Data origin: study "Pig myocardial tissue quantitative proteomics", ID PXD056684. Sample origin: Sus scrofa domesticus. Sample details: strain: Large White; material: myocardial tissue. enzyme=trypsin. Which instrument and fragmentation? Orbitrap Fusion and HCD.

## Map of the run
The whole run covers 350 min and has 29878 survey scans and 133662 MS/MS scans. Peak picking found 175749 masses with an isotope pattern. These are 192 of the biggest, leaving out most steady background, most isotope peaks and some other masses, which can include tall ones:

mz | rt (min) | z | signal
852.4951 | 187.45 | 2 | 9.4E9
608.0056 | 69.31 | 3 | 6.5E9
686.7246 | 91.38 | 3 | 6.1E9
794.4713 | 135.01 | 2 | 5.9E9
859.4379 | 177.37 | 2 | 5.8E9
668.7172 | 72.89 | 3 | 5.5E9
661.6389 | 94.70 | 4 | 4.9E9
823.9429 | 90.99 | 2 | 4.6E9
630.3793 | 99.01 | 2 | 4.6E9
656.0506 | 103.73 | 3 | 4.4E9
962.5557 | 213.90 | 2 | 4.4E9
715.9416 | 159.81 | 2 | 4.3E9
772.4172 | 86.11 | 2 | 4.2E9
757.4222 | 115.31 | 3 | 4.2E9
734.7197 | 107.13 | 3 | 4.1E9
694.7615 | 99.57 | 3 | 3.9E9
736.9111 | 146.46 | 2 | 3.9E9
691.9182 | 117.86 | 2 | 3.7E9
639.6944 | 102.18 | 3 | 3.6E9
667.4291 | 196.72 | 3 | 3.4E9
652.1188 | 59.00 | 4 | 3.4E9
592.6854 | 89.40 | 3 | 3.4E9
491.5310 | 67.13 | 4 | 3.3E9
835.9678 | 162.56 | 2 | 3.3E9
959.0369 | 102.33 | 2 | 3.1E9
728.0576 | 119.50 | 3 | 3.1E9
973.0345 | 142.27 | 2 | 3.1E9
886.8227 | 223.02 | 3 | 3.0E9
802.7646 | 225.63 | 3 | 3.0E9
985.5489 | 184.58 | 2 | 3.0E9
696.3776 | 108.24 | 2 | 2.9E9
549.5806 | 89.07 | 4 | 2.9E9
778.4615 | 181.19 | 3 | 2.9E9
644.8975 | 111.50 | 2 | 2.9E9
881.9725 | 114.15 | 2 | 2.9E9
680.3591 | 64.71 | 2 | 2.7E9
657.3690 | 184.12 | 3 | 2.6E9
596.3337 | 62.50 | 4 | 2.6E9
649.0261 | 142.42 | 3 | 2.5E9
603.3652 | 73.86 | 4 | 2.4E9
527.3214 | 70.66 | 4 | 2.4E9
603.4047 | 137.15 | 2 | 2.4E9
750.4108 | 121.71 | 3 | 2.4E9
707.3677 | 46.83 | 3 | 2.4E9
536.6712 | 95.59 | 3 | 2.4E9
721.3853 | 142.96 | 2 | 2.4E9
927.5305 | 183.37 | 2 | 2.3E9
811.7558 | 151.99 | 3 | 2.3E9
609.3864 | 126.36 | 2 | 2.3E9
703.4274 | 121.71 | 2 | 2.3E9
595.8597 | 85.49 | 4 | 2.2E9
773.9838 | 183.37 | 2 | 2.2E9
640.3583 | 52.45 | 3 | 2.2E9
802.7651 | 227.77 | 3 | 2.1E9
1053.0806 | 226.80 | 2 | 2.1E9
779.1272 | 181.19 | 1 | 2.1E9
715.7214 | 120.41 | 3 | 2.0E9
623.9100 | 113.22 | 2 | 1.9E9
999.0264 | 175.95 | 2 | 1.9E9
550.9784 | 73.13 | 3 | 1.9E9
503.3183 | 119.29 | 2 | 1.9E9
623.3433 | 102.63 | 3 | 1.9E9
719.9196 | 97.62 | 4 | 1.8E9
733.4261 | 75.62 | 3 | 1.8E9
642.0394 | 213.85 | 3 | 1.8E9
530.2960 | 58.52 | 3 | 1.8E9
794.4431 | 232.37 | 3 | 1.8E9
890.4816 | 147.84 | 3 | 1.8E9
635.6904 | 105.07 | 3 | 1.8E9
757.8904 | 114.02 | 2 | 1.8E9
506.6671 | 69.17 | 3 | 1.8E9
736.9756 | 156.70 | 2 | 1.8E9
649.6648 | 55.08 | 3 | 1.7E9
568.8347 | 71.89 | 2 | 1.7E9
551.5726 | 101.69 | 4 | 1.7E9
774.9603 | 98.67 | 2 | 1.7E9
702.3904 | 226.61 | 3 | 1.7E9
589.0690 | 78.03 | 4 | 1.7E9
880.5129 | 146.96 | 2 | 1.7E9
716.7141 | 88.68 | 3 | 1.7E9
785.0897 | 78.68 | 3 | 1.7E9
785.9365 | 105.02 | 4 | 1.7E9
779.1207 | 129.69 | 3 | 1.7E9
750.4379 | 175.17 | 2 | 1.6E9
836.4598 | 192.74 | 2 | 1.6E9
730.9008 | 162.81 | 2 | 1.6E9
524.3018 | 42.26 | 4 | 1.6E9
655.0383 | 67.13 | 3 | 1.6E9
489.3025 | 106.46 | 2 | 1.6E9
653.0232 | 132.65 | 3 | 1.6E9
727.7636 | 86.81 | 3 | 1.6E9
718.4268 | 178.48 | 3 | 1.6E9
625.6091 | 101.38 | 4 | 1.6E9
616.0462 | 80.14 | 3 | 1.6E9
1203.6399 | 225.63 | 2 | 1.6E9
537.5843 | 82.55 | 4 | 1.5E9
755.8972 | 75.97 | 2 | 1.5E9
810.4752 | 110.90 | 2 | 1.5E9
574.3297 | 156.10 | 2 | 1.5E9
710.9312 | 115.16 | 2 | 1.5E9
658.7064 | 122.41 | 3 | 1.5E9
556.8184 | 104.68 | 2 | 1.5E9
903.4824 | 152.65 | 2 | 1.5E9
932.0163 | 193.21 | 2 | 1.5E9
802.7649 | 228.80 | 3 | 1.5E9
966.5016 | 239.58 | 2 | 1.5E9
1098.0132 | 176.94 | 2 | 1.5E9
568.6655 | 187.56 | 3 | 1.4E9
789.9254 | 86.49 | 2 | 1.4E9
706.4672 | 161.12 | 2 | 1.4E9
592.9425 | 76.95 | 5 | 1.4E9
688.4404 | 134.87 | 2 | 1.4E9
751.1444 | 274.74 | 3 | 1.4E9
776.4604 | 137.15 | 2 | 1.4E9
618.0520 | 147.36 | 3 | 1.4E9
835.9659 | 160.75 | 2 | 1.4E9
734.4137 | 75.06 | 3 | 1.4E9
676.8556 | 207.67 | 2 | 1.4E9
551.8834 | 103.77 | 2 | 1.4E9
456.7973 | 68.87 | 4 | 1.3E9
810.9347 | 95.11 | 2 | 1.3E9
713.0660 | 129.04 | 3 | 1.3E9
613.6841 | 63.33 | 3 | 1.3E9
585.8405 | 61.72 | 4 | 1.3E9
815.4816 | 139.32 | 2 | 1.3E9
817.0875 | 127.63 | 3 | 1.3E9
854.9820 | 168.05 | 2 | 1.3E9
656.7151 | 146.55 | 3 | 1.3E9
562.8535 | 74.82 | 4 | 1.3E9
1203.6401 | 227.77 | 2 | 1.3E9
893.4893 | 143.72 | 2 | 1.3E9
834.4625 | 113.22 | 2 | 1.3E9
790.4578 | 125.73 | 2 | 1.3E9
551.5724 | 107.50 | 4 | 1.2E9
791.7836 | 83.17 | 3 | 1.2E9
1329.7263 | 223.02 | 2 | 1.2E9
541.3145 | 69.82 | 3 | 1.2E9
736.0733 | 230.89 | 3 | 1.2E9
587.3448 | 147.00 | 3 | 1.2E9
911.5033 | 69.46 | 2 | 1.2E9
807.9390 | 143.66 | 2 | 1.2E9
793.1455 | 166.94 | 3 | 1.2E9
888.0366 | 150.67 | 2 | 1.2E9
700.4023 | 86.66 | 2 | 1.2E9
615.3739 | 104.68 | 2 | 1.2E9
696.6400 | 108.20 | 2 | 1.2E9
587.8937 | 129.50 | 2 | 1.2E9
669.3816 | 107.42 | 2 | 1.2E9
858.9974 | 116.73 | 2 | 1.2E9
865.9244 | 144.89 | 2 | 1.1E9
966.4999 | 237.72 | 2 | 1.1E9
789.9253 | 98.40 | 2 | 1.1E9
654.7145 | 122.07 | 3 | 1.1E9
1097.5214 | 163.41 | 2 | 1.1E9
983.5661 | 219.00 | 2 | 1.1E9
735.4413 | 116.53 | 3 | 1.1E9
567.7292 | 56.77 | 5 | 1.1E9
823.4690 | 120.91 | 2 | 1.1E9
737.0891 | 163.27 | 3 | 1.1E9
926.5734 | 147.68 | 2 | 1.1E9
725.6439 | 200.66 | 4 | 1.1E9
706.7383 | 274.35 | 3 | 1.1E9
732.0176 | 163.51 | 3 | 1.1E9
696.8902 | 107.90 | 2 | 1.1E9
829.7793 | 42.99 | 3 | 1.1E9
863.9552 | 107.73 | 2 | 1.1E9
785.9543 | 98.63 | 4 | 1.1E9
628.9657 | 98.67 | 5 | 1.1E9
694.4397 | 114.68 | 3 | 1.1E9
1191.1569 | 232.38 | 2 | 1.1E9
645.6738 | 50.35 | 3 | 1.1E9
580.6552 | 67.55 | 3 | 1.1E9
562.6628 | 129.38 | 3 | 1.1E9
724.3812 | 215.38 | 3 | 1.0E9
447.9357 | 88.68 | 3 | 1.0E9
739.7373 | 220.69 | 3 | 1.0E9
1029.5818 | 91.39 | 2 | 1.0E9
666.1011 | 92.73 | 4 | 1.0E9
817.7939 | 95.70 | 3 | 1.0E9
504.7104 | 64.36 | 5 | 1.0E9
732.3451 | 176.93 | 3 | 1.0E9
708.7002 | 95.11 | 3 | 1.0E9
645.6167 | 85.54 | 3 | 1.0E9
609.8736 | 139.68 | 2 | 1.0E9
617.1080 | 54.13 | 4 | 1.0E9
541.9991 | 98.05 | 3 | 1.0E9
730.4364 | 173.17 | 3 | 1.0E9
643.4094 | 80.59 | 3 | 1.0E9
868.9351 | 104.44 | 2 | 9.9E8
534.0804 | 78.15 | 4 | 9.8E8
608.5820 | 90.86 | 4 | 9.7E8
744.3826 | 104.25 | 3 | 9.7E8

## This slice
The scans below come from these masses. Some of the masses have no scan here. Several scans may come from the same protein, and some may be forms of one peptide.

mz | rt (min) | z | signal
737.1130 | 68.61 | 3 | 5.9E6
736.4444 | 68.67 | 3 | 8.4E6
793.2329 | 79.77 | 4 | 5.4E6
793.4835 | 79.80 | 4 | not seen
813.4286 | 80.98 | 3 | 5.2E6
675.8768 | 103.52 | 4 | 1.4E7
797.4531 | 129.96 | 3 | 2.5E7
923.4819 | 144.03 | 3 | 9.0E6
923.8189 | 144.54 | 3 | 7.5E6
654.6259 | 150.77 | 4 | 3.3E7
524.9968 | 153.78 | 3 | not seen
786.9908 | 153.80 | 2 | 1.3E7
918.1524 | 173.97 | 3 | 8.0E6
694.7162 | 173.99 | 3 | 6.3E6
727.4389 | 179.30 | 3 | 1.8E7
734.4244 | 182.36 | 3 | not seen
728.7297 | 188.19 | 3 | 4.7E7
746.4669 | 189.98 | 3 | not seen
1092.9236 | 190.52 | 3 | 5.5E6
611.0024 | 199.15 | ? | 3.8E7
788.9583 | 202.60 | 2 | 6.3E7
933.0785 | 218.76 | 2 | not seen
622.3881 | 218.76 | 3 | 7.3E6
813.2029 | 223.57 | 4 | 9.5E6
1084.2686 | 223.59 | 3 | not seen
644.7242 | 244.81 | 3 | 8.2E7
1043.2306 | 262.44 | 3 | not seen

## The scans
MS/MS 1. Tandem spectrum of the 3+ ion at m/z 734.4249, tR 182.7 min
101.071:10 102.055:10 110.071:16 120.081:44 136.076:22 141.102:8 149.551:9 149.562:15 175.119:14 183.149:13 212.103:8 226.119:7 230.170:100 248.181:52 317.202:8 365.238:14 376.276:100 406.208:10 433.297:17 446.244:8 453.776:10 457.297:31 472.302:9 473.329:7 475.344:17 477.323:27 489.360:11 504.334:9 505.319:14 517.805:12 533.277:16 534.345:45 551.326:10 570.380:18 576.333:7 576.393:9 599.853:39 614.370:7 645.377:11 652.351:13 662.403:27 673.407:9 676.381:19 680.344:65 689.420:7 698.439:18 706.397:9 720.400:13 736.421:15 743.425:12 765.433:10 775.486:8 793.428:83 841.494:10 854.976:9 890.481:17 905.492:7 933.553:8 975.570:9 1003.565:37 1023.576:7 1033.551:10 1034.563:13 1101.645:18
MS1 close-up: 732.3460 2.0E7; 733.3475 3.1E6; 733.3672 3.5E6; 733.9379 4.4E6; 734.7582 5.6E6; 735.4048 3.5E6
Explained peaks:
  376.276 y1
  477.323 y2
  534.345 y3
  662.403 y4
  775.486 y5
  933.553 y7
  1101.645 y9
  551.326 y9++
  599.853 y10++
  317.202 b1
  446.244 b2
  533.277 b3
  680.344 b4
  793.428 b5
  890.481 b6
  1003.565 b7
  645.377 y4-NH3
  652.351 a4
  765.433 a5
  975.570 a7
  226.119 internal PAG
  101.071 immonium Q
  102.055 immonium E
  120.081 immonium F
  230.170 tag ion
Likeliest peptide: [+229.1629]-SESFLPLPPAGTLQGTK[+229.1629] (0.99)
From: Nascent polypeptide associated complex subunit alpha (A0A8D2C507)

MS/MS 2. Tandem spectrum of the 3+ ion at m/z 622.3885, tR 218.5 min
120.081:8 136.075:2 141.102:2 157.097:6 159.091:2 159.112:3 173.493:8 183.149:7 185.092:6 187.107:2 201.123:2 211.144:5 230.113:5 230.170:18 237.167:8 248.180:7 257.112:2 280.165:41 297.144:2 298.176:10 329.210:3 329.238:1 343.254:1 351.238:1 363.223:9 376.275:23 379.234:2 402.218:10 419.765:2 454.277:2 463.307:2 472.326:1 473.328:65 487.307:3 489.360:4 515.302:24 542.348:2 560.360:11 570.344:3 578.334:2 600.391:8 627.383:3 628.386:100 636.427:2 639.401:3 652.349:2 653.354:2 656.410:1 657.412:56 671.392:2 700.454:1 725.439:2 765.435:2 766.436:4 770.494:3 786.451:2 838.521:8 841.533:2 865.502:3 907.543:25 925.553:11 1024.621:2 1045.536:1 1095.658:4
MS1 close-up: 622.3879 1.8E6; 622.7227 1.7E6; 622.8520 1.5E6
Explained peaks:
  376.275 y1
  473.328 y2
  237.167 y2++
  560.360 y3
  657.412 y4
  329.210 y4++
  770.494 y5
  841.533 y6
  402.218 b2
  515.302 b3
  628.386 b4
  725.439 b5
  838.521 b6
  925.553 b7
  1024.621 b8
  1095.658 b9
  542.348 y3-H2O
  639.401 y4-H2O
  907.543 b7-H2O
  487.307 a3
  600.391 a4
  157.097 internal PS-CO
  159.112 internal SV-CO
  183.149 internal IP-CO
  185.092 internal PS
  187.107 internal SV
  201.123 internal LS
  211.144 internal IP
  280.165 internal PLS-H2O
  298.176 internal PLS
  230.170 tag ion
Likeliest peptide: [+229.1629]-GDLIPLSVALPSPK[+229.1629] (0.99)
From: Nascent polypeptide associated complex subunit alpha (A0A8D2C507)

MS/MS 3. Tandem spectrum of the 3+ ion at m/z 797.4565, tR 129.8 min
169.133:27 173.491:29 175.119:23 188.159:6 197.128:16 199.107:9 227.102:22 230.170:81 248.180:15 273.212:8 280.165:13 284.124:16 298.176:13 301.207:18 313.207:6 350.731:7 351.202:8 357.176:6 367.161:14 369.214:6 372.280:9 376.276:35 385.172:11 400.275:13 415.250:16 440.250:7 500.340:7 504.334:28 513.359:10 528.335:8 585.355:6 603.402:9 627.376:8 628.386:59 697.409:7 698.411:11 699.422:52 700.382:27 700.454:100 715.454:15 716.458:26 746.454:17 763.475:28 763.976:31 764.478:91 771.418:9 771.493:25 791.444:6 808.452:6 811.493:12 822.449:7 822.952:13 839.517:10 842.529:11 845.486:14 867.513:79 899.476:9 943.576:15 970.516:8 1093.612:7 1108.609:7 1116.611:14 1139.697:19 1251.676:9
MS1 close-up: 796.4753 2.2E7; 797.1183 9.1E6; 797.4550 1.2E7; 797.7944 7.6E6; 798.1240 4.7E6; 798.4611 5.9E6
Explained peaks:
  376.276 y1
  504.334 y2
  603.402 y3
  700.454 y4
  350.731 y4++
  771.493 y5
  842.529 y6
  943.576 y7
  1139.697 y9
  301.207 b1
  400.275 b2
  513.359 b3
  628.386 b4
  699.422 b5
  867.513 b7
  1093.612 b9
  1251.676 b11
  273.212 a1
  372.280 a2
  839.517 a7
  169.133 internal PV-CO
  197.128 internal PV
  199.107 internal TP
  227.102 internal PE
  280.165 internal TPV-H2O
  284.124 internal DAP
  298.176 internal TPV
  369.214 internal PVTA
  385.172 internal PEGT
  440.250 internal PVTAA
  230.170 tag ion
Likeliest peptide: [+229.1629]-AVLDAPAPEGTPVTAAPVQK[+229.1629] (0.90)
From: Nascent polypeptide associated complex subunit alpha (A0A8D2C507)

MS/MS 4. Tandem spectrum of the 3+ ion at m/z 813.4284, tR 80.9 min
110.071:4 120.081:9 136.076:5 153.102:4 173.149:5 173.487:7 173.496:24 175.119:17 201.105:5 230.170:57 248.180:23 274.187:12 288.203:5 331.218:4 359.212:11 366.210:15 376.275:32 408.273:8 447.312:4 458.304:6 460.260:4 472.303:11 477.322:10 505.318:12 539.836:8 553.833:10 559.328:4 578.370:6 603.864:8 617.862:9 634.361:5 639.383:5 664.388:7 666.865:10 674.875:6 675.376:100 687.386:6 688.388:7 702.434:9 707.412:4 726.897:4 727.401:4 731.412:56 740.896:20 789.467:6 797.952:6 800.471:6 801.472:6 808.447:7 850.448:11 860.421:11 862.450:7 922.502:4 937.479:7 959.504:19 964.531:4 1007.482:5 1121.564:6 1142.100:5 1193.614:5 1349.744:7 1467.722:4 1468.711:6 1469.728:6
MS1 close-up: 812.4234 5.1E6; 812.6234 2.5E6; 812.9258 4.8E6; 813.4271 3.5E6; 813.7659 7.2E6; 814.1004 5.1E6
Explained peaks:
  376.275 y1
  477.322 y2
  702.434 y4
  789.467 y5
  664.388 b4
  850.448 b6
  937.479 b7
  1121.564 b9
  136.076 immonium Y
  230.170 tag ion
Likeliest peptide: [+229.1629]-GTYLADSPSPSGTSVSPQTK[+229.1629] (0.90)
From: Nascent polypeptide associated complex subunit alpha (A0A8D2C507)
Likely co-fragmented peptide: [+229.1629]-VK[+229.1629]EQYQDMPMPEEK[+229.1629], 3+, precursor 813.77. Ions: y2 505.318, y3 634.361, y4 731.412, y5 862.450, y6 959.504, b7 1349.744

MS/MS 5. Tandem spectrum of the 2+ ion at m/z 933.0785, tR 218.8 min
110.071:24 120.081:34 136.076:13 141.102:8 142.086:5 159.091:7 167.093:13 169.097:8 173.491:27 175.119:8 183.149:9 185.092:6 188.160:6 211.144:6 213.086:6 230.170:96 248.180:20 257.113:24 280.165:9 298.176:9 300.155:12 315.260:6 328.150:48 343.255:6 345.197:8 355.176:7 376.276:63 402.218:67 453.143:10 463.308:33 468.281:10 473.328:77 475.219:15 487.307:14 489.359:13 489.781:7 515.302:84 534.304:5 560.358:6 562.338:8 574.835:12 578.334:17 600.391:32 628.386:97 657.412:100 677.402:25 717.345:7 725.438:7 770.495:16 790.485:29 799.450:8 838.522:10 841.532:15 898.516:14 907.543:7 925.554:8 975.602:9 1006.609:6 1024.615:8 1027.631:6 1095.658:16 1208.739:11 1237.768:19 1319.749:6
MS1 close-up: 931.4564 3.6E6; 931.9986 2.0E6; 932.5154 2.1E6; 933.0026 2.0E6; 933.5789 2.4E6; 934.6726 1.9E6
Same neutral mass as scan 2, in a different charge state and at about the same time. The peaks in common include scan 2's b8, b9, y1, y2, y3, y4, y5 and y6.
Explained peaks:
  376.276 y1
  473.328 y2
  560.358 y3
  657.412 y4
  770.495 y5
  841.532 y6
  1027.631 y8
  1237.768 y10
  402.218 b2
  515.302 b3
  628.386 b4
  725.438 b5
  838.522 b6
  925.554 b7
  1024.615 b8
  1095.658 b9
  1208.739 b10
  907.543 b7-H2O
  1006.609 b8-H2O
  487.307 a3
  600.391 a4
  183.149 internal IP-CO
  185.092 internal PS
  211.144 internal IP
  280.165 internal PLS-H2O
  298.176 internal PLS
  468.281 internal PLSVA
  230.170 tag ion
Likeliest peptide: [+229.1629]-GDLIPLSVALPSPK[+229.1629] (0.99)
From: Nascent polypeptide associated complex subunit alpha (A0A8D2C507)

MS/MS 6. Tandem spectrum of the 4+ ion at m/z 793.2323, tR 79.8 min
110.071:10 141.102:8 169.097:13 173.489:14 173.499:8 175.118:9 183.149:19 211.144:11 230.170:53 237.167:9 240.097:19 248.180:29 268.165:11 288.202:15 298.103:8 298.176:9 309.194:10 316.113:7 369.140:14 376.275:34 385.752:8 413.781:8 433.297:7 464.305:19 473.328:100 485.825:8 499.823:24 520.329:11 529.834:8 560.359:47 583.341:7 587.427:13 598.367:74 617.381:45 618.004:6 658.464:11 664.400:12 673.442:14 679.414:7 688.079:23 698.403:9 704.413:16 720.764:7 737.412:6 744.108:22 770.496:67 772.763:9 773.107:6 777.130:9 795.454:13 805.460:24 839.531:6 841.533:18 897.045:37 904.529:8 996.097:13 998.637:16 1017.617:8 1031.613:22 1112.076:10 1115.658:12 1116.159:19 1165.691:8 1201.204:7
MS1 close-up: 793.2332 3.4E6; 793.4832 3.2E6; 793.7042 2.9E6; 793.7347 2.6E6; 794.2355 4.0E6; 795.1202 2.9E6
Explained peaks:
  376.275 y1
  473.328 y2
  237.167 y2++
  560.359 y3
  673.442 y4
  770.496 y5
  385.752 y5++
  841.533 y6
  587.427 b1
  658.464 b2
  413.781 b4++
  464.305 b5++
  998.637 b6
  499.823 b6++
  839.531 b10++
  897.045 b11++
  598.367 b11+++
  996.097 b13++
  664.400 b13+++
  1031.613 b14++
  688.079 b14+++
  1115.658 b16++
  744.108 b16+++
  777.130 b17+++
  141.102 internal AP-CO
  169.097 internal AP
  183.149 internal PL-CO
  211.144 internal PL
  268.165 internal PAV
  298.176 internal PLS
  698.403 internal PK[+229.1629]QD
  795.454 internal PPK[+229.1629]QD
  230.170 tag ion
  1116.159 b16++ isotope
Likeliest peptide: [+229.1629]-K[+229.1629]APATAPPK[+229.1629]QDPTAPAVAPLSPK[+229.1629] (0.99)
From: Nascent polypeptide associated complex subunit alpha (A0A8D2C507)

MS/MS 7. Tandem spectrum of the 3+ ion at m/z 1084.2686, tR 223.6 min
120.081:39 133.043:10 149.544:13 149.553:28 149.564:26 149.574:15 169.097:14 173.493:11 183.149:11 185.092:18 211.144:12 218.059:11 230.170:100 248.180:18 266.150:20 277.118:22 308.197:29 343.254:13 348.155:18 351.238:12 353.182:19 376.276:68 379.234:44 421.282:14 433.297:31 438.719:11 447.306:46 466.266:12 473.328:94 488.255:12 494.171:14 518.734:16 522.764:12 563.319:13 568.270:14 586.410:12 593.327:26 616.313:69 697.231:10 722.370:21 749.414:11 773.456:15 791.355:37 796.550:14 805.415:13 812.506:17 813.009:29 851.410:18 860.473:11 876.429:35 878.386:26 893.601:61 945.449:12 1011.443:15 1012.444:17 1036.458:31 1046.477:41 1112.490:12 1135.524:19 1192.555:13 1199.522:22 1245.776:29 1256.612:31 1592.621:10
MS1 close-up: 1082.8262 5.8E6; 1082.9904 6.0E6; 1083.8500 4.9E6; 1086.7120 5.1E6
Explained peaks:
  376.276 y1
  473.328 y2
  586.410 y3
  796.550 y5
  893.601 y6
  447.306 y6++
  1245.776 y10
  812.506 y14++
  791.355 b6
  878.386 b7
  1046.477 b9
  1256.612 b11
  266.150 internal PAP
  308.197 internal PIP
  353.182 internal SPAP
  379.234 internal PAPI
  421.282 internal PPLL
  466.266 internal PLAPS
  563.319 internal PAPIPS
  133.043 immonium C(cam)
  230.170 tag ion
  813.009 y14++ isotope
Likeliest peptide: [+229.1629]-AGSAC[+57.0215]DSPAPIPSVSPPLAPSPAPPLLPK[+229.1629] with an M+1 precursor (0.90)
From: Nascent polypeptide associated complex subunit alpha (A0A8D2C507)

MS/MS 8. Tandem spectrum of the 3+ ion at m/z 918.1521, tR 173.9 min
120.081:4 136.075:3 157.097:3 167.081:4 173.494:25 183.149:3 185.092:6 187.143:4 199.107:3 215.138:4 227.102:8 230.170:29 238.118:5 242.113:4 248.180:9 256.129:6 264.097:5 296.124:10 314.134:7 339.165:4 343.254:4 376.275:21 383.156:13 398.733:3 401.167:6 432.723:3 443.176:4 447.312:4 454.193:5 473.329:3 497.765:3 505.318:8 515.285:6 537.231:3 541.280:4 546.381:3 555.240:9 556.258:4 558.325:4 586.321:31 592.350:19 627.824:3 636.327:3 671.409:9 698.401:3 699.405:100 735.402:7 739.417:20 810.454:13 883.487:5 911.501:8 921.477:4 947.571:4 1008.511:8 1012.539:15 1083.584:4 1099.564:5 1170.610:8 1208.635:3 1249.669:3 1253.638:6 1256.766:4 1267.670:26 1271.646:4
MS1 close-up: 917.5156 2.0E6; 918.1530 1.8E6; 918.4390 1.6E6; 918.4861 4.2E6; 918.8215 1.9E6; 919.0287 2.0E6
Explained peaks:
  376.275 y1
  505.318 y2
  592.350 y3
  739.417 y4
  810.454 y5
  911.501 y6
  1083.584 y8
  1267.670 y10
  515.285 b3
  586.321 b4
  699.405 b5
  883.487 b7
  1012.539 b8
  1099.564 b9
  1170.610 b10
  1271.646 b11
  1249.669 y10-H2O
  1253.638 b11-H2O
  558.325 a4
  671.409 a5
  157.097 internal PS-CO
  167.081 internal PS-H2O
  185.092 internal PS
  187.143 internal TL-CO
  199.107 internal TP
  215.138 internal TL
  238.118 internal PSA-H2O
  256.129 internal PSA
  296.124 internal PSE-H2O
  314.134 internal PSE
  401.167 internal PSES
  120.081 immonium F
  230.170 tag ion
Likeliest peptide: [+229.1629]-GPMALPSESATLTPSATTAFSEK[+229.1629] (0.99)
From: Nascent polypeptide associated complex subunit alpha (A0A8D2C507)

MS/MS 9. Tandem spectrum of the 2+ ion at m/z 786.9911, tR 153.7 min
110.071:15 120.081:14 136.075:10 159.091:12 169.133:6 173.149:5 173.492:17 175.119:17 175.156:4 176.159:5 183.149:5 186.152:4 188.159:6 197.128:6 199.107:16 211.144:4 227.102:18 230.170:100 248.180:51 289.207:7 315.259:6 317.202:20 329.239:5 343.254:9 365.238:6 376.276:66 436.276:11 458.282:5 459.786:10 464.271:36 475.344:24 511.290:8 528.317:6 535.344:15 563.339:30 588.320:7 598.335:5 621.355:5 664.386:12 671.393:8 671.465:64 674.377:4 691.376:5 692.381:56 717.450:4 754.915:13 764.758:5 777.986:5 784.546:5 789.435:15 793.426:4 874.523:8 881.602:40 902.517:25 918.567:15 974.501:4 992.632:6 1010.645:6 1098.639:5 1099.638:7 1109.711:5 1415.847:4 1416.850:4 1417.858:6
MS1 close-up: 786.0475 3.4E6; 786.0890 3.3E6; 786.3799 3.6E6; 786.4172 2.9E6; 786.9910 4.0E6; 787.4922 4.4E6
Explained peaks:
  376.276 y1
  475.344 y2
  671.465 y4
  784.546 y5
  881.602 y6
  1010.645 y7
  1109.711 y8
  317.202 b1
  464.271 b2
  563.339 b3
  692.381 b4
  789.435 b5
  902.517 b6
  1098.639 b8
  992.632 y7-H2O
  674.377 b4-H2O
  289.207 a1
  436.276 a2
  535.344 a3
  664.386 a4
  874.523 a6
  777.986 precursor-H2O++
  169.133 internal PV-CO
  183.149 internal PL-CO
  197.128 internal PV
  199.107 internal EP-CO
  211.144 internal PL
  227.102 internal EP
  120.081 immonium F
  230.170 tag ion
  1099.638 b8 isotope
Likeliest peptide: [+229.1629]-SFVEPLPVVK[+229.1629] (0.99)
From: Nascent polypeptide associated complex subunit alpha (A0A8D2C507)

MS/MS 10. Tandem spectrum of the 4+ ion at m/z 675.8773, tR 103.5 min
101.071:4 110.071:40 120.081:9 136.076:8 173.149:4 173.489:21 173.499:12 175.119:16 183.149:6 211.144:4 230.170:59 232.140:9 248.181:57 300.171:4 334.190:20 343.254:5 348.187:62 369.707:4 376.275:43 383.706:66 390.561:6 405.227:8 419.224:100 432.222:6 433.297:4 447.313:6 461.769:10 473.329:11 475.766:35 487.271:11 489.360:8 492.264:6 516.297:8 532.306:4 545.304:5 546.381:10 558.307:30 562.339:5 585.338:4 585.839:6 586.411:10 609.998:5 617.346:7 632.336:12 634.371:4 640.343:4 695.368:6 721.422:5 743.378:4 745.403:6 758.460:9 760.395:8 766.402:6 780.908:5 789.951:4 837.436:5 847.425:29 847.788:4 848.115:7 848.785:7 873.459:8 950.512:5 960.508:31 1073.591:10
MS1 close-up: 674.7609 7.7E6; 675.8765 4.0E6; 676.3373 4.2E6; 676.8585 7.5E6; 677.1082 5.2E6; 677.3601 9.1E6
Explained peaks:
  376.275 y1
  489.360 y2
  546.381 y3
  516.297 b4
  617.346 b5
  745.403 b6
  873.459 b7
  545.304 y10-H2O++
  101.071 immonium Q
  230.170 tag ion
Likeliest peptide: [+229.1629]-ASGATQQPLLAQTPAASSGSTGLK[+229.1629] (0.90)
From: Nascent polypeptide associated complex subunit alpha (A0A8D2C507)
Likely co-fragmented peptide: [+229.1629]-QEAHAALILSQSLAEGR, 3+, precursor 675.04. Ions: y1 175.119, y2 232.140, y4 432.222, b2 487.271, b3 558.307, y6 632.336, b4 695.368, y7 760.395, b5 766.402, b6 837.436, y8 847.425, y9 960.508, y10 1073.591

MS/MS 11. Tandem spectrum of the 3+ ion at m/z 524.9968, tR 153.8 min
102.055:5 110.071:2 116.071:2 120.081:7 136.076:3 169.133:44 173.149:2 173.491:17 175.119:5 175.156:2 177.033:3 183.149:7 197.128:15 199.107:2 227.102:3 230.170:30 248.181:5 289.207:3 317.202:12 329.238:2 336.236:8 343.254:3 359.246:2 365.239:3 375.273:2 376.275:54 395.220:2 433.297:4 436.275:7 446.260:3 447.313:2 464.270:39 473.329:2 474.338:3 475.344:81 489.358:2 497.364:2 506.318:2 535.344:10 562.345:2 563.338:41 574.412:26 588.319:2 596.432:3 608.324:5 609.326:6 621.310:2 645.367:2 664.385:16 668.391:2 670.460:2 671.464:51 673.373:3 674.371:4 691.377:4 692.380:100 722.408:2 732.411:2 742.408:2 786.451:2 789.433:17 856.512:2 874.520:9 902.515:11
The same neutral mass as scan 9, in a different charge state and at about the same time. The peaks in common include that scan's b2, b3, b4, b5, b6, y1, y2 and y4.
Explained peaks:
  376.275 y1
  475.344 y2
  574.412 y3
  671.464 y4
  336.236 y4++
  317.202 b1
  464.270 b2
  563.338 b3
  692.380 b4
  789.433 b5
  902.515 b6
  359.246 y1-NH3
  446.260 b2-H2O
  674.371 b4-H2O
  289.207 a1
  436.275 a2
  535.344 a3
  664.385 a4
  874.520 a6
  169.133 internal PV-CO
  197.128 internal PV
  199.107 internal EP-CO
  227.102 internal EP
  102.055 immonium E
  120.081 immonium F
  230.170 tag ion
Likeliest peptide: [+229.1629]-SFVEPLPVVK[+229.1629] (0.99)
From: Nascent polypeptide associated complex subunit alpha (A0A8D2C507)

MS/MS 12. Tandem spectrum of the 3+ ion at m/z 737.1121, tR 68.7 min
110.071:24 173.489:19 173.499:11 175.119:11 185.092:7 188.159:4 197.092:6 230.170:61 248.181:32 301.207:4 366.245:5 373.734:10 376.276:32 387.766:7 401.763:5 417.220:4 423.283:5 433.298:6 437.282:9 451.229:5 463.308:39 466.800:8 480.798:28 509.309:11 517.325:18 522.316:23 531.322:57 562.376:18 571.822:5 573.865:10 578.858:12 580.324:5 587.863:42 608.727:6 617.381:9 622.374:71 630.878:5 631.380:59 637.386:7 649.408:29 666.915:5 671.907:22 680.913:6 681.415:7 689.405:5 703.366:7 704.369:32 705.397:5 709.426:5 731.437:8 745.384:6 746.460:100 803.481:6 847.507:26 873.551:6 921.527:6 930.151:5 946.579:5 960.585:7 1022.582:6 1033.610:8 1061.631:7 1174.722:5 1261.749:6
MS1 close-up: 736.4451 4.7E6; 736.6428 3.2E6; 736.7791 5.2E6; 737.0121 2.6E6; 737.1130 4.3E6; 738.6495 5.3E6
Explained peaks:
  376.276 y1
  463.308 y2
  562.376 y3
  649.408 y4
  746.460 y5
  373.734 y5++
  847.507 y6
  946.579 y7
  1033.610 y8
  366.245 b3++
  401.763 b4++
  873.551 b5
  437.282 b5++
  960.585 b6
  480.798 b6++
  1061.631 b7
  531.322 b7++
  1174.722 b8
  587.863 b8++
  1261.749 b9
  631.380 b9++
  680.913 b10++
  731.437 b11++
  522.316 b7-H2O++
  578.858 b8-H2O++
  622.374 b9-H2O++
  671.907 b10-H2O++
  185.092 internal PS
  230.170 tag ion
  681.415 b10++ isotope
Likeliest peptide: [+229.1629]-K[+229.1629]GSAASTLSVTPSVSK[+229.1629] with an M+2 precursor (0.99)
From: Nascent polypeptide associated complex subunit alpha (A0A8D2C507)

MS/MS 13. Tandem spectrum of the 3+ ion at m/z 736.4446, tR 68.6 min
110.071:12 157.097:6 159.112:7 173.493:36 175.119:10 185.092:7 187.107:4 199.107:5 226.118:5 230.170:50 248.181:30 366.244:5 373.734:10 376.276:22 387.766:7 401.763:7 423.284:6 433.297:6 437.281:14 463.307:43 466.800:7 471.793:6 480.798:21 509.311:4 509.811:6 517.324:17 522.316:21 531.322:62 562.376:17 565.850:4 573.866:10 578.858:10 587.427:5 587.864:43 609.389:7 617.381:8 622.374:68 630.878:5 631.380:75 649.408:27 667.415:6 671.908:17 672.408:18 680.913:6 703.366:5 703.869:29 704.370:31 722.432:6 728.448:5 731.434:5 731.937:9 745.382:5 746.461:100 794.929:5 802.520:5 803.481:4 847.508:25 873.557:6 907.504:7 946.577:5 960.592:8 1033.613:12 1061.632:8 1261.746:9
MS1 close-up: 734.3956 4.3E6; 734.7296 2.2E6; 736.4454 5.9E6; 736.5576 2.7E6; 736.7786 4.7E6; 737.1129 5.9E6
Explained peaks:
  376.276 y1
  463.307 y2
  562.376 y3
  649.408 y4
  746.461 y5
  373.734 y5++
  847.508 y6
  946.577 y7
  1033.613 y8
  587.427 b1
  366.244 b3++
  802.520 b4
  401.763 b4++
  873.557 b5
  437.281 b5++
  960.592 b6
  480.798 b6++
  1061.632 b7
  531.322 b7++
  587.864 b8++
  1261.746 b9
  631.380 b9++
  680.913 b10++
  731.434 b11++
  728.448 y5-H2O
  471.793 b6-H2O++
  522.316 b7-H2O++
  578.858 b8-H2O++
  622.374 b9-H2O++
  671.908 b10-H2O++
  722.432 b11-H2O++
  157.097 internal PS-CO
  159.112 internal SV-CO
  185.092 internal PS
  187.107 internal SV
  199.107 internal TP
  230.170 tag ion
  672.408 b10-H2O++ isotope
Likeliest peptide: [+229.1629]-K[+229.1629]GSAASTLSVTPSVSK[+229.1629] (0.99)
From: Nascent polypeptide associated complex subunit alpha (A0A8D2C507)

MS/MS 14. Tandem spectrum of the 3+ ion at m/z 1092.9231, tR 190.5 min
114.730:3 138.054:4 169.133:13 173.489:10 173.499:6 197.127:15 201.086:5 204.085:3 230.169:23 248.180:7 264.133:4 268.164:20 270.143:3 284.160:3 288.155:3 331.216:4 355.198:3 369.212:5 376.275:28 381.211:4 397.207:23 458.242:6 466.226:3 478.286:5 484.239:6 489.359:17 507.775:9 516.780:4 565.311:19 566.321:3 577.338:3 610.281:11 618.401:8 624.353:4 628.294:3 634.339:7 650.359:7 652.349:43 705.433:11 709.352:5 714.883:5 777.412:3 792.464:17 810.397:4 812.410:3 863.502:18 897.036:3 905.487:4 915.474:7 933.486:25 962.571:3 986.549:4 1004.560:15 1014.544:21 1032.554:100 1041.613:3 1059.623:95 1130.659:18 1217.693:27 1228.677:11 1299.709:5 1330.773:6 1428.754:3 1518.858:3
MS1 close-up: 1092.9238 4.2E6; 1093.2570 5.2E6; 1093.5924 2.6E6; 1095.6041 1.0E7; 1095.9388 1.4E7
Explained peaks:
  376.275 y1
  489.359 y2
  618.401 y3
  705.433 y4
  792.464 y5
  863.502 y6
  962.571 y7
  1059.623 y8
  1130.659 y9
  1217.693 y10
  1330.773 y11
  1518.858 y13
  331.216 b1
  478.286 b2
  652.349 b4
  933.486 b7
  1032.554 b8
  1228.677 b10
  1299.709 b11
  1428.754 b12
  1041.613 y8-H2O
  634.339 b4-H2O
  915.474 b7-H2O
  1014.544 b8-H2O
  624.353 a4
  905.487 a7
  1004.560 a8
  169.133 internal VP-CO
  197.127 internal VP
  201.086 internal AE
  268.164 internal PVA
  270.143 internal SVT-H2O
  284.160 internal PSV
  288.155 internal SVT
  355.198 internal SAPV
  369.212 internal LSAP
  381.211 internal PPSV
  397.207 internal PVAE
  484.239 internal PVAES
  230.169 tag ion
Likeliest peptide: [+229.1629]-TFSSPPSVPVAESGSVTSLSAPVASSELK[+229.1629] (0.99)
From: Nascent polypeptide associated complex subunit alpha (A0A8D2C507)

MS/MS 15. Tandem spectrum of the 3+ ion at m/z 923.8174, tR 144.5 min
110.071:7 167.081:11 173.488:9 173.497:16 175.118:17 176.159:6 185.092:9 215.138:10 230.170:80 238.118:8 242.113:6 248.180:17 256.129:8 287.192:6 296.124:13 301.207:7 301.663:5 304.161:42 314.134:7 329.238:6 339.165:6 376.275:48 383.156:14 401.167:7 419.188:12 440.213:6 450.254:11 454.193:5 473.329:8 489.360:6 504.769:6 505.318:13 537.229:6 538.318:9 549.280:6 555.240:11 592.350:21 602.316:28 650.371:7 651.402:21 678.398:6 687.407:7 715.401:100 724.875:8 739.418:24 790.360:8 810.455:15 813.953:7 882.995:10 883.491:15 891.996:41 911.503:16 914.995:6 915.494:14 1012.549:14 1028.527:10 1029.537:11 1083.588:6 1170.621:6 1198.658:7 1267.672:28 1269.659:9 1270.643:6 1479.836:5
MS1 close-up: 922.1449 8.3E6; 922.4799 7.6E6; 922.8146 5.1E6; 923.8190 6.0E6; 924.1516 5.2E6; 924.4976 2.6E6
Explained peaks:
  376.275 y1
  505.318 y2
  592.350 y3
  739.418 y4
  810.455 y5
  911.503 y6
  1012.549 y7
  1083.588 y8
  1170.621 y9
  1267.672 y10
  287.192 b1
  602.316 b4
  715.401 b5
  1028.527 b8
  538.318 b4-CH4SO
  651.402 b5-CH4SO
  687.407 a5
  238.118 internal PSA-H2O
  256.129 internal PSA
  296.124 internal PSE-H2O
  314.134 internal PSE
  401.167 internal PSES
  230.170 tag ion
  1029.537 b8 isotope
Likeliest peptide: [+229.1629]-GPM[+15.9949]ALPSESATLTPSATTAFSEK[+229.1629] with an M+1 precursor (0.85); [+229.1629]-GP[+15.9949]MALPSESATLTPSATTAFSEK[+229.1629] with an M+1 precursor (0.10)
The site of the modification is ambiguous.
From: Nascent polypeptide associated complex subunit alpha (A0A8D2C507)

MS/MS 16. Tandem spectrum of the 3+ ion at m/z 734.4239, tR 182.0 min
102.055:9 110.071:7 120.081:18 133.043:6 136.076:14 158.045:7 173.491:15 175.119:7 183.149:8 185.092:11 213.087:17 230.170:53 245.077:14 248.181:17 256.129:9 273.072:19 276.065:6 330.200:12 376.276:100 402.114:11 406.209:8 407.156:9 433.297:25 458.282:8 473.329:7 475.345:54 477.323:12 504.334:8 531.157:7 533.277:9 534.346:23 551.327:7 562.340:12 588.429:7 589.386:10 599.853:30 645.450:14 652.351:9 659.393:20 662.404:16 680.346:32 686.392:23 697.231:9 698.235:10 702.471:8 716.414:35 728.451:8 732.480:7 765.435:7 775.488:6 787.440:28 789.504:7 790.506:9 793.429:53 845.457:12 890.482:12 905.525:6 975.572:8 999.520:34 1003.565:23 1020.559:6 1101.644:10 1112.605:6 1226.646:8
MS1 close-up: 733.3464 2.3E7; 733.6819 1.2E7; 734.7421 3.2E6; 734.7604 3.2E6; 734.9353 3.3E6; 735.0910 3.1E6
The same precursor as scan 1. Shared peaks include scan 1's y1, y2, y3, y4, y5, y9, y9++ and y10++.
Explained peaks:
  376.276 y1
  477.323 y2
  534.346 y3
  662.404 y4
  775.488 y5
  1101.644 y9
  551.327 y9++
  599.853 y10++
  533.277 b3
  680.346 b4
  793.429 b5
  890.482 b6
  1003.565 b7
  458.282 y7-H2O++
  652.351 a4
  765.435 a5
  975.572 a7
  102.055 immonium E
  120.081 immonium F
  230.170 tag ion
Likeliest peptide: [+229.1629]-SESFLPLPPAGTLQGTK[+229.1629] (0.99)
From: Nascent polypeptide associated complex subunit alpha (A0A8D2C507)

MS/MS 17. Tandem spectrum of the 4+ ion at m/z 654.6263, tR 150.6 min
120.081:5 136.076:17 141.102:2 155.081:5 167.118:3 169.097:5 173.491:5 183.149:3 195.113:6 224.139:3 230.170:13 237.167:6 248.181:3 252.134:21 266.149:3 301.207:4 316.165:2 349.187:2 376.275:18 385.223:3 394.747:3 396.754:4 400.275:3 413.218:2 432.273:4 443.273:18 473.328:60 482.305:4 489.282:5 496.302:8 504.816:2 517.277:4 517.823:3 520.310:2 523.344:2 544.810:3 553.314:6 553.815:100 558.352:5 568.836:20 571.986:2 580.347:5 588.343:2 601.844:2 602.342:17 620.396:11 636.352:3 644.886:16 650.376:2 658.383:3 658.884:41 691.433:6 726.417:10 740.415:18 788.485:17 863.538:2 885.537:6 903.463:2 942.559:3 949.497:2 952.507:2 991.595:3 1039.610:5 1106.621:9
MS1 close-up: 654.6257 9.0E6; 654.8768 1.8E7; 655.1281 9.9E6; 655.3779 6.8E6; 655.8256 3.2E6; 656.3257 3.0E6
Explained peaks: -
Likeliest peptide: unassigned

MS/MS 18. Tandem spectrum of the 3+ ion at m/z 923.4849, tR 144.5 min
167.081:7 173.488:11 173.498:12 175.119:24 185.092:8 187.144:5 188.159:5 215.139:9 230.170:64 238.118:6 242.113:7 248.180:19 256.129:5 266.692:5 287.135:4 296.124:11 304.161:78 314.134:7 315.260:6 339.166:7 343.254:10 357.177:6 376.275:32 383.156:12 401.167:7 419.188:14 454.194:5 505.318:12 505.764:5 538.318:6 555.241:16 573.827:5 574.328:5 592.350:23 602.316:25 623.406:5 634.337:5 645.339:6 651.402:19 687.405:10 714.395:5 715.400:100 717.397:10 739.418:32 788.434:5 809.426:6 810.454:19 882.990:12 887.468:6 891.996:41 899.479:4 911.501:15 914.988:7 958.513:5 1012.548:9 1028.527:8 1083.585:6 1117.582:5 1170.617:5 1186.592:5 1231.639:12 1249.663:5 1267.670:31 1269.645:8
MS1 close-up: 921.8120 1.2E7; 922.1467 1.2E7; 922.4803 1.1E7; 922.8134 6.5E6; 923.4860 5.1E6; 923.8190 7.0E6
Relative to scan 8, the neutral mass is about 16.00 Da heavier. The peaks in common include that scan's y1, y2, y3, y4, y5, y6, y8 and y10. Moved by the same mass: that scan's b4 to 602.316, b5 to 715.400, b7 to 899.479, b8 to 1028.527, b10 to 1186.592.
Explained peaks:
  376.275 y1
  505.318 y2
  592.350 y3
  739.418 y4
  810.454 y5
  911.501 y6
  1012.548 y7
  1083.585 y8
  1170.617 y9
  1267.670 y10
  634.337 y10++
  602.316 b4
  715.400 b5
  899.479 b7
  1028.527 b8
  1186.592 b10
  1249.663 y10-H2O
  538.318 b4-CH4SO
  651.402 b5-CH4SO
  687.405 a5
  238.118 internal PSA-H2O
  256.129 internal PSA
  296.124 internal PSE-H2O
  314.134 internal PSE
  357.177 internal TPSA
  401.167 internal PSES
  230.170 tag ion
Likeliest peptide: [+229.1629]-GPM[+15.9949]ALPSESATLTPSATTAFSEK[+229.1629] (0.99)
From: Nascent polypeptide associated complex subunit alpha (A0A8D2C507)

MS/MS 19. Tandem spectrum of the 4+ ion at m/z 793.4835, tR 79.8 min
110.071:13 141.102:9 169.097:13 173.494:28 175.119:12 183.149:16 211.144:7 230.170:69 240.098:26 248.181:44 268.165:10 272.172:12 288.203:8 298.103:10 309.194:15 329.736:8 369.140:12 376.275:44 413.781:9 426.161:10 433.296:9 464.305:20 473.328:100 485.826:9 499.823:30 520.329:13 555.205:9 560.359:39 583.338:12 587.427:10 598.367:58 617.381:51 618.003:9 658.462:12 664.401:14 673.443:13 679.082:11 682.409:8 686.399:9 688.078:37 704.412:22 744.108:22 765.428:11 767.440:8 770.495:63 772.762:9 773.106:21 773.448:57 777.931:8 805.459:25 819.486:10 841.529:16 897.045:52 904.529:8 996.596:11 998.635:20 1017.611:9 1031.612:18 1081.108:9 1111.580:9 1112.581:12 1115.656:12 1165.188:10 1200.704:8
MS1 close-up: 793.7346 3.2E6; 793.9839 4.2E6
Explained peaks:
  376.275 y1
  473.328 y2
  560.359 y3
  673.443 y4
  770.495 y5
  841.529 y6
  587.427 b1
  658.462 b2
  329.736 b2++
  413.781 b4++
  464.305 b5++
  998.635 b6
  499.823 b6++
  897.045 b11++
  598.367 b11+++
  664.401 b13+++
  1031.612 b14++
  688.078 b14+++
  1115.656 b16++
  744.108 b16+++
  1165.188 b17++
  1200.704 b18++
  272.172 y3-NH3++
  141.102 internal AP-CO
  169.097 internal AP
  183.149 internal PL-CO
  211.144 internal PL
  268.165 internal PAV
  230.170 tag ion
Likeliest peptide: [+229.1629]-K[+229.1629]APATAPPK[+229.1629]QDPTAPAVAPLSPK[+229.1629] with an M+1 precursor (0.99)
From: Nascent polypeptide associated complex subunit alpha (A0A8D2C507)

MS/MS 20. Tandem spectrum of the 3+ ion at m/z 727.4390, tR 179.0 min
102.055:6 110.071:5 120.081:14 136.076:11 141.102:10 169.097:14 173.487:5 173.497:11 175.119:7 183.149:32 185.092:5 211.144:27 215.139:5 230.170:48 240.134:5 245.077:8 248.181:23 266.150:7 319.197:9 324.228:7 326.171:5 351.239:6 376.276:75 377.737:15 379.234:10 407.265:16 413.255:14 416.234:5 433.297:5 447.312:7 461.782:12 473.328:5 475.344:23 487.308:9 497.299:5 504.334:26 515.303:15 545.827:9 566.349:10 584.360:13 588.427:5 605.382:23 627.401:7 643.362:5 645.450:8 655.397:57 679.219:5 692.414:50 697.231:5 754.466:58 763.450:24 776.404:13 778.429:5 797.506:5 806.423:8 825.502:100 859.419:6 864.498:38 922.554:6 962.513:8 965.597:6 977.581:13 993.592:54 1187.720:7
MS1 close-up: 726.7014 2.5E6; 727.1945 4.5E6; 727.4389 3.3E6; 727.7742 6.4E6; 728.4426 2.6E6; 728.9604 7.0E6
Explained peaks:
  376.276 y1
  504.334 y2
  605.382 y3
  692.414 y4
  763.450 y5
  864.498 y6
  977.581 y7
  1187.720 y9
  584.360 b4
  655.397 b5
  754.466 b6
  825.502 b7
  922.554 b8
  993.592 b9
  487.308 y2-NH3
  566.349 b4-H2O
  627.401 a5
  797.506 a7
  965.597 a9
  141.102 internal AP-CO
  169.097 internal AP
  183.149 internal PL-CO
  211.144 internal PL
  215.139 internal LT
  240.134 internal APA
  266.150 internal PAP
  324.228 internal PLL
  379.234 internal PAPL
  230.170 tag ion
Likeliest peptide: [+229.1629]-GPLSAVAPAPLLTASTQK[+229.1629] (0.99)
From: Nascent polypeptide associated complex subunit alpha (A0A8D2C507)
Likely co-fragmented peptide: [+229.1629]-NLEGYVGFANLPNQVYR, 3+, precursor 728.38. Ions: y1 175.119, b4 643.362, y6 776.404, b5 806.423, b7 962.513

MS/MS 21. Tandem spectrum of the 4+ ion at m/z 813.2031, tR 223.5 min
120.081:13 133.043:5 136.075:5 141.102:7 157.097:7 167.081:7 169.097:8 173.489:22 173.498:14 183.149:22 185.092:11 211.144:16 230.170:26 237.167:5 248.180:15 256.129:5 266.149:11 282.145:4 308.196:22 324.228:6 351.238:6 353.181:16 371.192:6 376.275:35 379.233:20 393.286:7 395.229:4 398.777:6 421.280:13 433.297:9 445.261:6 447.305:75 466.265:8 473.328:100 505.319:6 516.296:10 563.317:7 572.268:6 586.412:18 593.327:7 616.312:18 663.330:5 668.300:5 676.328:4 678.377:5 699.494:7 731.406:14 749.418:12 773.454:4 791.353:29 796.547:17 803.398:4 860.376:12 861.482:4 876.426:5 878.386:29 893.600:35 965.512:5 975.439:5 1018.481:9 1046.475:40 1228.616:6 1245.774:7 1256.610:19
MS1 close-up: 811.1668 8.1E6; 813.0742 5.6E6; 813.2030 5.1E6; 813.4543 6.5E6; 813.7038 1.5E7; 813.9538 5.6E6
Explained peaks:
  376.275 y1
  473.328 y2
  237.167 y2++
  586.412 y3
  699.494 y4
  796.547 y5
  398.777 y5++
  893.600 y6
  447.305 y6++
  1245.774 y10
  445.261 b3
  516.296 b4
  676.328 b5
  791.353 b6
  878.386 b7
  975.439 b8
  1046.475 b9
  1256.610 b11
  860.376 b7-H2O
  1018.481 a9
  1228.616 a11
  141.102 internal PA-CO
  157.097 internal SP-CO
  167.081 internal SP-H2O
  169.097 internal PA
  183.149 internal PI-CO
  185.092 internal SP
  211.144 internal PI
  256.129 internal SPA
  266.149 internal PAP
  282.145 internal SPP
  308.196 internal PIP
  324.228 internal PLL
  353.181 internal SPAP
  371.192 internal PSVS
  379.233 internal PAPI
  395.229 internal PIPS
  421.280 internal PPLL
  466.265 internal PLAPS
  563.317 internal PAPIPS
  133.043 immonium C(cam)
  230.170 tag ion
Likeliest peptide: [+229.1629]-AGSAC[+57.0215]DSPAPIPSVSPPLAPSPAPPLLPK[+229.1629] (0.99)
From: Nascent polypeptide associated complex subunit alpha (A0A8D2C507)

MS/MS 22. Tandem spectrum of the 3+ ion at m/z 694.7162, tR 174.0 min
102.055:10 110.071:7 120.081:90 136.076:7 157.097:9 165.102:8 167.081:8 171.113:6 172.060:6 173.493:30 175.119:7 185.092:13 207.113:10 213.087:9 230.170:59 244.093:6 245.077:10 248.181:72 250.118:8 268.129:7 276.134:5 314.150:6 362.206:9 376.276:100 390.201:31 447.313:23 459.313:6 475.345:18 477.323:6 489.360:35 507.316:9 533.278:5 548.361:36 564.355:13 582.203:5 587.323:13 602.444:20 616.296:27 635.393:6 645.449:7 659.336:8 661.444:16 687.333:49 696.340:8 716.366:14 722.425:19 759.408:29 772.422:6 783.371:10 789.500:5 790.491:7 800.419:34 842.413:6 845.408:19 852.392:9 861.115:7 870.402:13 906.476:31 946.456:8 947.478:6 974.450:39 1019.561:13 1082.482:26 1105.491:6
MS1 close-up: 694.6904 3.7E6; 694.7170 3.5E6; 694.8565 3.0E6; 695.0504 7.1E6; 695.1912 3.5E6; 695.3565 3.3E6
Explained peaks:
  376.276 y1
  489.360 y2
  602.444 y3
  533.278 b3
  696.340 b4
  783.371 b5
  870.402 b6
  1082.482 b8
  852.392 b6-H2O
  842.413 a6
  136.076 immonium Y
  230.170 tag ion
Likeliest peptide: [+229.1629]-TDSYSSPDPTSLLLK[+229.1629] (0.99)
From: Nascent polypeptide associated complex subunit alpha (A0A8D2C507)
Likely co-fragmented peptide: [+229.1629]-LEDEEEMNAELTAK[+229.1629], 3+, precursor 694.02. Ions: y2 447.313, y3 548.361, b3 587.323, y4 661.444, b4 716.366, y5 790.491, b5 845.408, b6 974.450, b7 1105.491

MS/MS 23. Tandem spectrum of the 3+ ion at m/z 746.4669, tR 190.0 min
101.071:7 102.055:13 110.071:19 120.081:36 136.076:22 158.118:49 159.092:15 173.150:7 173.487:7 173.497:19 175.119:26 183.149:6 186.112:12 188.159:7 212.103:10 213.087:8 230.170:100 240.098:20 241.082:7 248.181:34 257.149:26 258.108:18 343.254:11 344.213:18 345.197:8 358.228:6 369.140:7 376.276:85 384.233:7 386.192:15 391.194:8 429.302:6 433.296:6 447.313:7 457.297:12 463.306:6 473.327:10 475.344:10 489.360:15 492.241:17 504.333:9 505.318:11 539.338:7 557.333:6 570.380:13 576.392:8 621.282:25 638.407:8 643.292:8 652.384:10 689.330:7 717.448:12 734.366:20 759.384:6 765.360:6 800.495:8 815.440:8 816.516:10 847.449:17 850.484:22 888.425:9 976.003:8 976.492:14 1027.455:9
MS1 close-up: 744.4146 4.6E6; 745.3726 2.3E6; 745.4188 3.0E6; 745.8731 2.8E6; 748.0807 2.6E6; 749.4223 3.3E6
Explained peaks:
  376.276 y1
  539.338 y2
  638.407 y3
  850.484 y5
  344.213 b1
  457.297 b2
  570.380 b3
  717.448 b4
  816.516 b5
  800.495 b10++
  429.302 a2
  120.081 immonium F
  136.076 immonium Y
  230.170 tag ion
Likeliest peptide: [+229.1629]-NILFVITK[+229.1629]PDVYK[+229.1629] (0.99)
From: Nascent polypeptide associated complex subunit alpha (A0A8D2C507)

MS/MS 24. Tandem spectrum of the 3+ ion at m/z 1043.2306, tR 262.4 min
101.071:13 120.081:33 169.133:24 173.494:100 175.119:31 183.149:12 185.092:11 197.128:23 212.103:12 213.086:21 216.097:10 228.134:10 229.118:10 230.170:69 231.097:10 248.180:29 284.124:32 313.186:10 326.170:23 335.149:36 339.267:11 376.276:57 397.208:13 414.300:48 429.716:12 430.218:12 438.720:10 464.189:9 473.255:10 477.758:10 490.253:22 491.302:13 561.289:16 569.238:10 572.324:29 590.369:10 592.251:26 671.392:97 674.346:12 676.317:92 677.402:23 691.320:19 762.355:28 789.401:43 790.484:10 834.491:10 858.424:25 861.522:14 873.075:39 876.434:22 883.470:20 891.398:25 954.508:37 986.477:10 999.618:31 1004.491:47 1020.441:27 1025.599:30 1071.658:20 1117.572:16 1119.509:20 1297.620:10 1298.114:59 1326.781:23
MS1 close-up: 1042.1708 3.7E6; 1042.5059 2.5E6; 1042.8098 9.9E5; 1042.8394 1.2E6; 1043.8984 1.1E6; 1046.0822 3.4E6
Explained peaks:
  376.276 y1
  491.302 y2
  590.369 y3
  677.402 y4
  790.484 y5
  861.522 y6
  1071.658 y8
  1326.781 y11
  473.255 b2
  572.324 b3
  671.392 b4
  883.470 b6
  954.508 b7
  284.124 internal PDA
  326.170 internal PVE
  397.208 internal PVEA
  120.081 immonium F
  230.170 tag ion
Likeliest peptide: [+229.1629]-NEVVPDAMATFPVEAPASPLALSVDK[+229.1629] with an M+1 precursor (0.99)
From: Nascent polypeptide associated complex subunit alpha (A0A8D2C507)

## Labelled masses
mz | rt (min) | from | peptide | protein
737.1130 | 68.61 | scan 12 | [+229.1629]-K[+229.1629]GSAASTLSVTPSVSK[+229.1629] with an M+2 precursor | Nascent polypeptide associated complex subunit alpha (A0A8D2C507)
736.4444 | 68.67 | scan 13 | [+229.1629]-K[+229.1629]GSAASTLSVTPSVSK[+229.1629] | Nascent polypeptide associated complex subunit alpha (A0A8D2C507)
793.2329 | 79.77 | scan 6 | [+229.1629]-K[+229.1629]APATAPPK[+229.1629]QDPTAPAVAPLSPK[+229.1629] | Nascent polypeptide associated complex subunit alpha (A0A8D2C507)
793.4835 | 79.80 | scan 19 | [+229.1629]-K[+229.1629]APATAPPK[+229.1629]QDPTAPAVAPLSPK[+229.1629] with an M+1 precursor | Nascent polypeptide associated complex subunit alpha (A0A8D2C507)
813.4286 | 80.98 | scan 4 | [+229.1629]-GTYLADSPSPSGTSVSPQTK[+229.1629] | Nascent polypeptide associated complex subunit alpha (A0A8D2C507)
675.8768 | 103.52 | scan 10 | [+229.1629]-ASGATQQPLLAQTPAASSGSTGLK[+229.1629] | Nascent polypeptide associated complex subunit alpha (A0A8D2C507)
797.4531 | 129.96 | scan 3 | [+229.1629]-AVLDAPAPEGTPVTAAPVQK[+229.1629] | Nascent polypeptide associated complex subunit alpha (A0A8D2C507)
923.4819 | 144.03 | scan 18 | [+229.1629]-GPM[+15.9949]ALPSESATLTPSATTAFSEK[+229.1629] | Nascent polypeptide associated complex subunit alpha (A0A8D2C507)
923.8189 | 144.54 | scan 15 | [+229.1629]-GPM[+15.9949]ALPSESATLTPSATTAFSEK[+229.1629] with an M+1 precursor (site uncertain) | Nascent polypeptide associated complex subunit alpha (A0A8D2C507)
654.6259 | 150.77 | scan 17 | unlabelled | -
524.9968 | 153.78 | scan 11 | [+229.1629]-SFVEPLPVVK[+229.1629] | Nascent polypeptide associated complex subunit alpha (A0A8D2C507)
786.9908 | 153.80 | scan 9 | [+229.1629]-SFVEPLPVVK[+229.1629] | Nascent polypeptide associated complex subunit alpha (A0A8D2C507)
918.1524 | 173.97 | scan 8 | [+229.1629]-GPMALPSESATLTPSATTAFSEK[+229.1629] | Nascent polypeptide associated complex subunit alpha (A0A8D2C507)
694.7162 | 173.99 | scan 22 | [+229.1629]-TDSYSSPDPTSLLLK[+229.1629] | Nascent polypeptide associated complex subunit alpha (A0A8D2C507)
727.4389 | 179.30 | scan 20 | [+229.1629]-GPLSAVAPAPLLTASTQK[+229.1629] | Nascent polypeptide associated complex subunit alpha (A0A8D2C507)
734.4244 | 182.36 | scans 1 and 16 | [+229.1629]-SESFLPLPPAGTLQGTK[+229.1629] | Nascent polypeptide associated complex subunit alpha (A0A8D2C507)
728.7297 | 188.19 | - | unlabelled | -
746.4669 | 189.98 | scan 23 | [+229.1629]-NILFVITK[+229.1629]PDVYK[+229.1629] | Nascent polypeptide associated complex subunit alpha (A0A8D2C507)
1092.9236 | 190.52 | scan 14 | [+229.1629]-TFSSPPSVPVAESGSVTSLSAPVASSELK[+229.1629] | Nascent polypeptide associated complex subunit alpha (A0A8D2C507)
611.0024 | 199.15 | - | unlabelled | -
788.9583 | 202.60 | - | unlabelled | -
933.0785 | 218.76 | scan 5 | [+229.1629]-GDLIPLSVALPSPK[+229.1629] | Nascent polypeptide associated complex subunit alpha (A0A8D2C507)
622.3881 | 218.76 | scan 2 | [+229.1629]-GDLIPLSVALPSPK[+229.1629] | Nascent polypeptide associated complex subunit alpha (A0A8D2C507)
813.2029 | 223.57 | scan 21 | [+229.1629]-AGSAC[+57.0215]DSPAPIPSVSPPLAPSPAPPLLPK[+229.1629] | Nascent polypeptide associated complex subunit alpha (A0A8D2C507)
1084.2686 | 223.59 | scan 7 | [+229.1629]-AGSAC[+57.0215]DSPAPIPSVSPPLAPSPAPPLLPK[+229.1629] with an M+1 precursor | Nascent polypeptide associated complex subunit alpha (A0A8D2C507)
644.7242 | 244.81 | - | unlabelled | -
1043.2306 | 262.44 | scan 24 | [+229.1629]-NEVVPDAMATFPVEAPASPLALSVDK[+229.1629] with an M+1 precursor | Nascent polypeptide associated complex subunit alpha (A0A8D2C507)

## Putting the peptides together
- Scans 1, 2, 3, 4, 5, 6, 7, 8, 9, 10, 11, 12, 13, 14, 15, 16, 18, 19, 20, 21, 22, 23 and 24: 15 peptides of Nascent polypeptide associated complex subunit alpha (A0A8D2C507). These scans cover residues 154-182, 354-379, 412-435, 558-567, 587-601, 699-715, 748-767, 773-788, 1075-1097, 1434-1447, 1546-1565, 1590-1607, 1633-1655, 1660-1688 and 1839-1851 of its 1953 residues.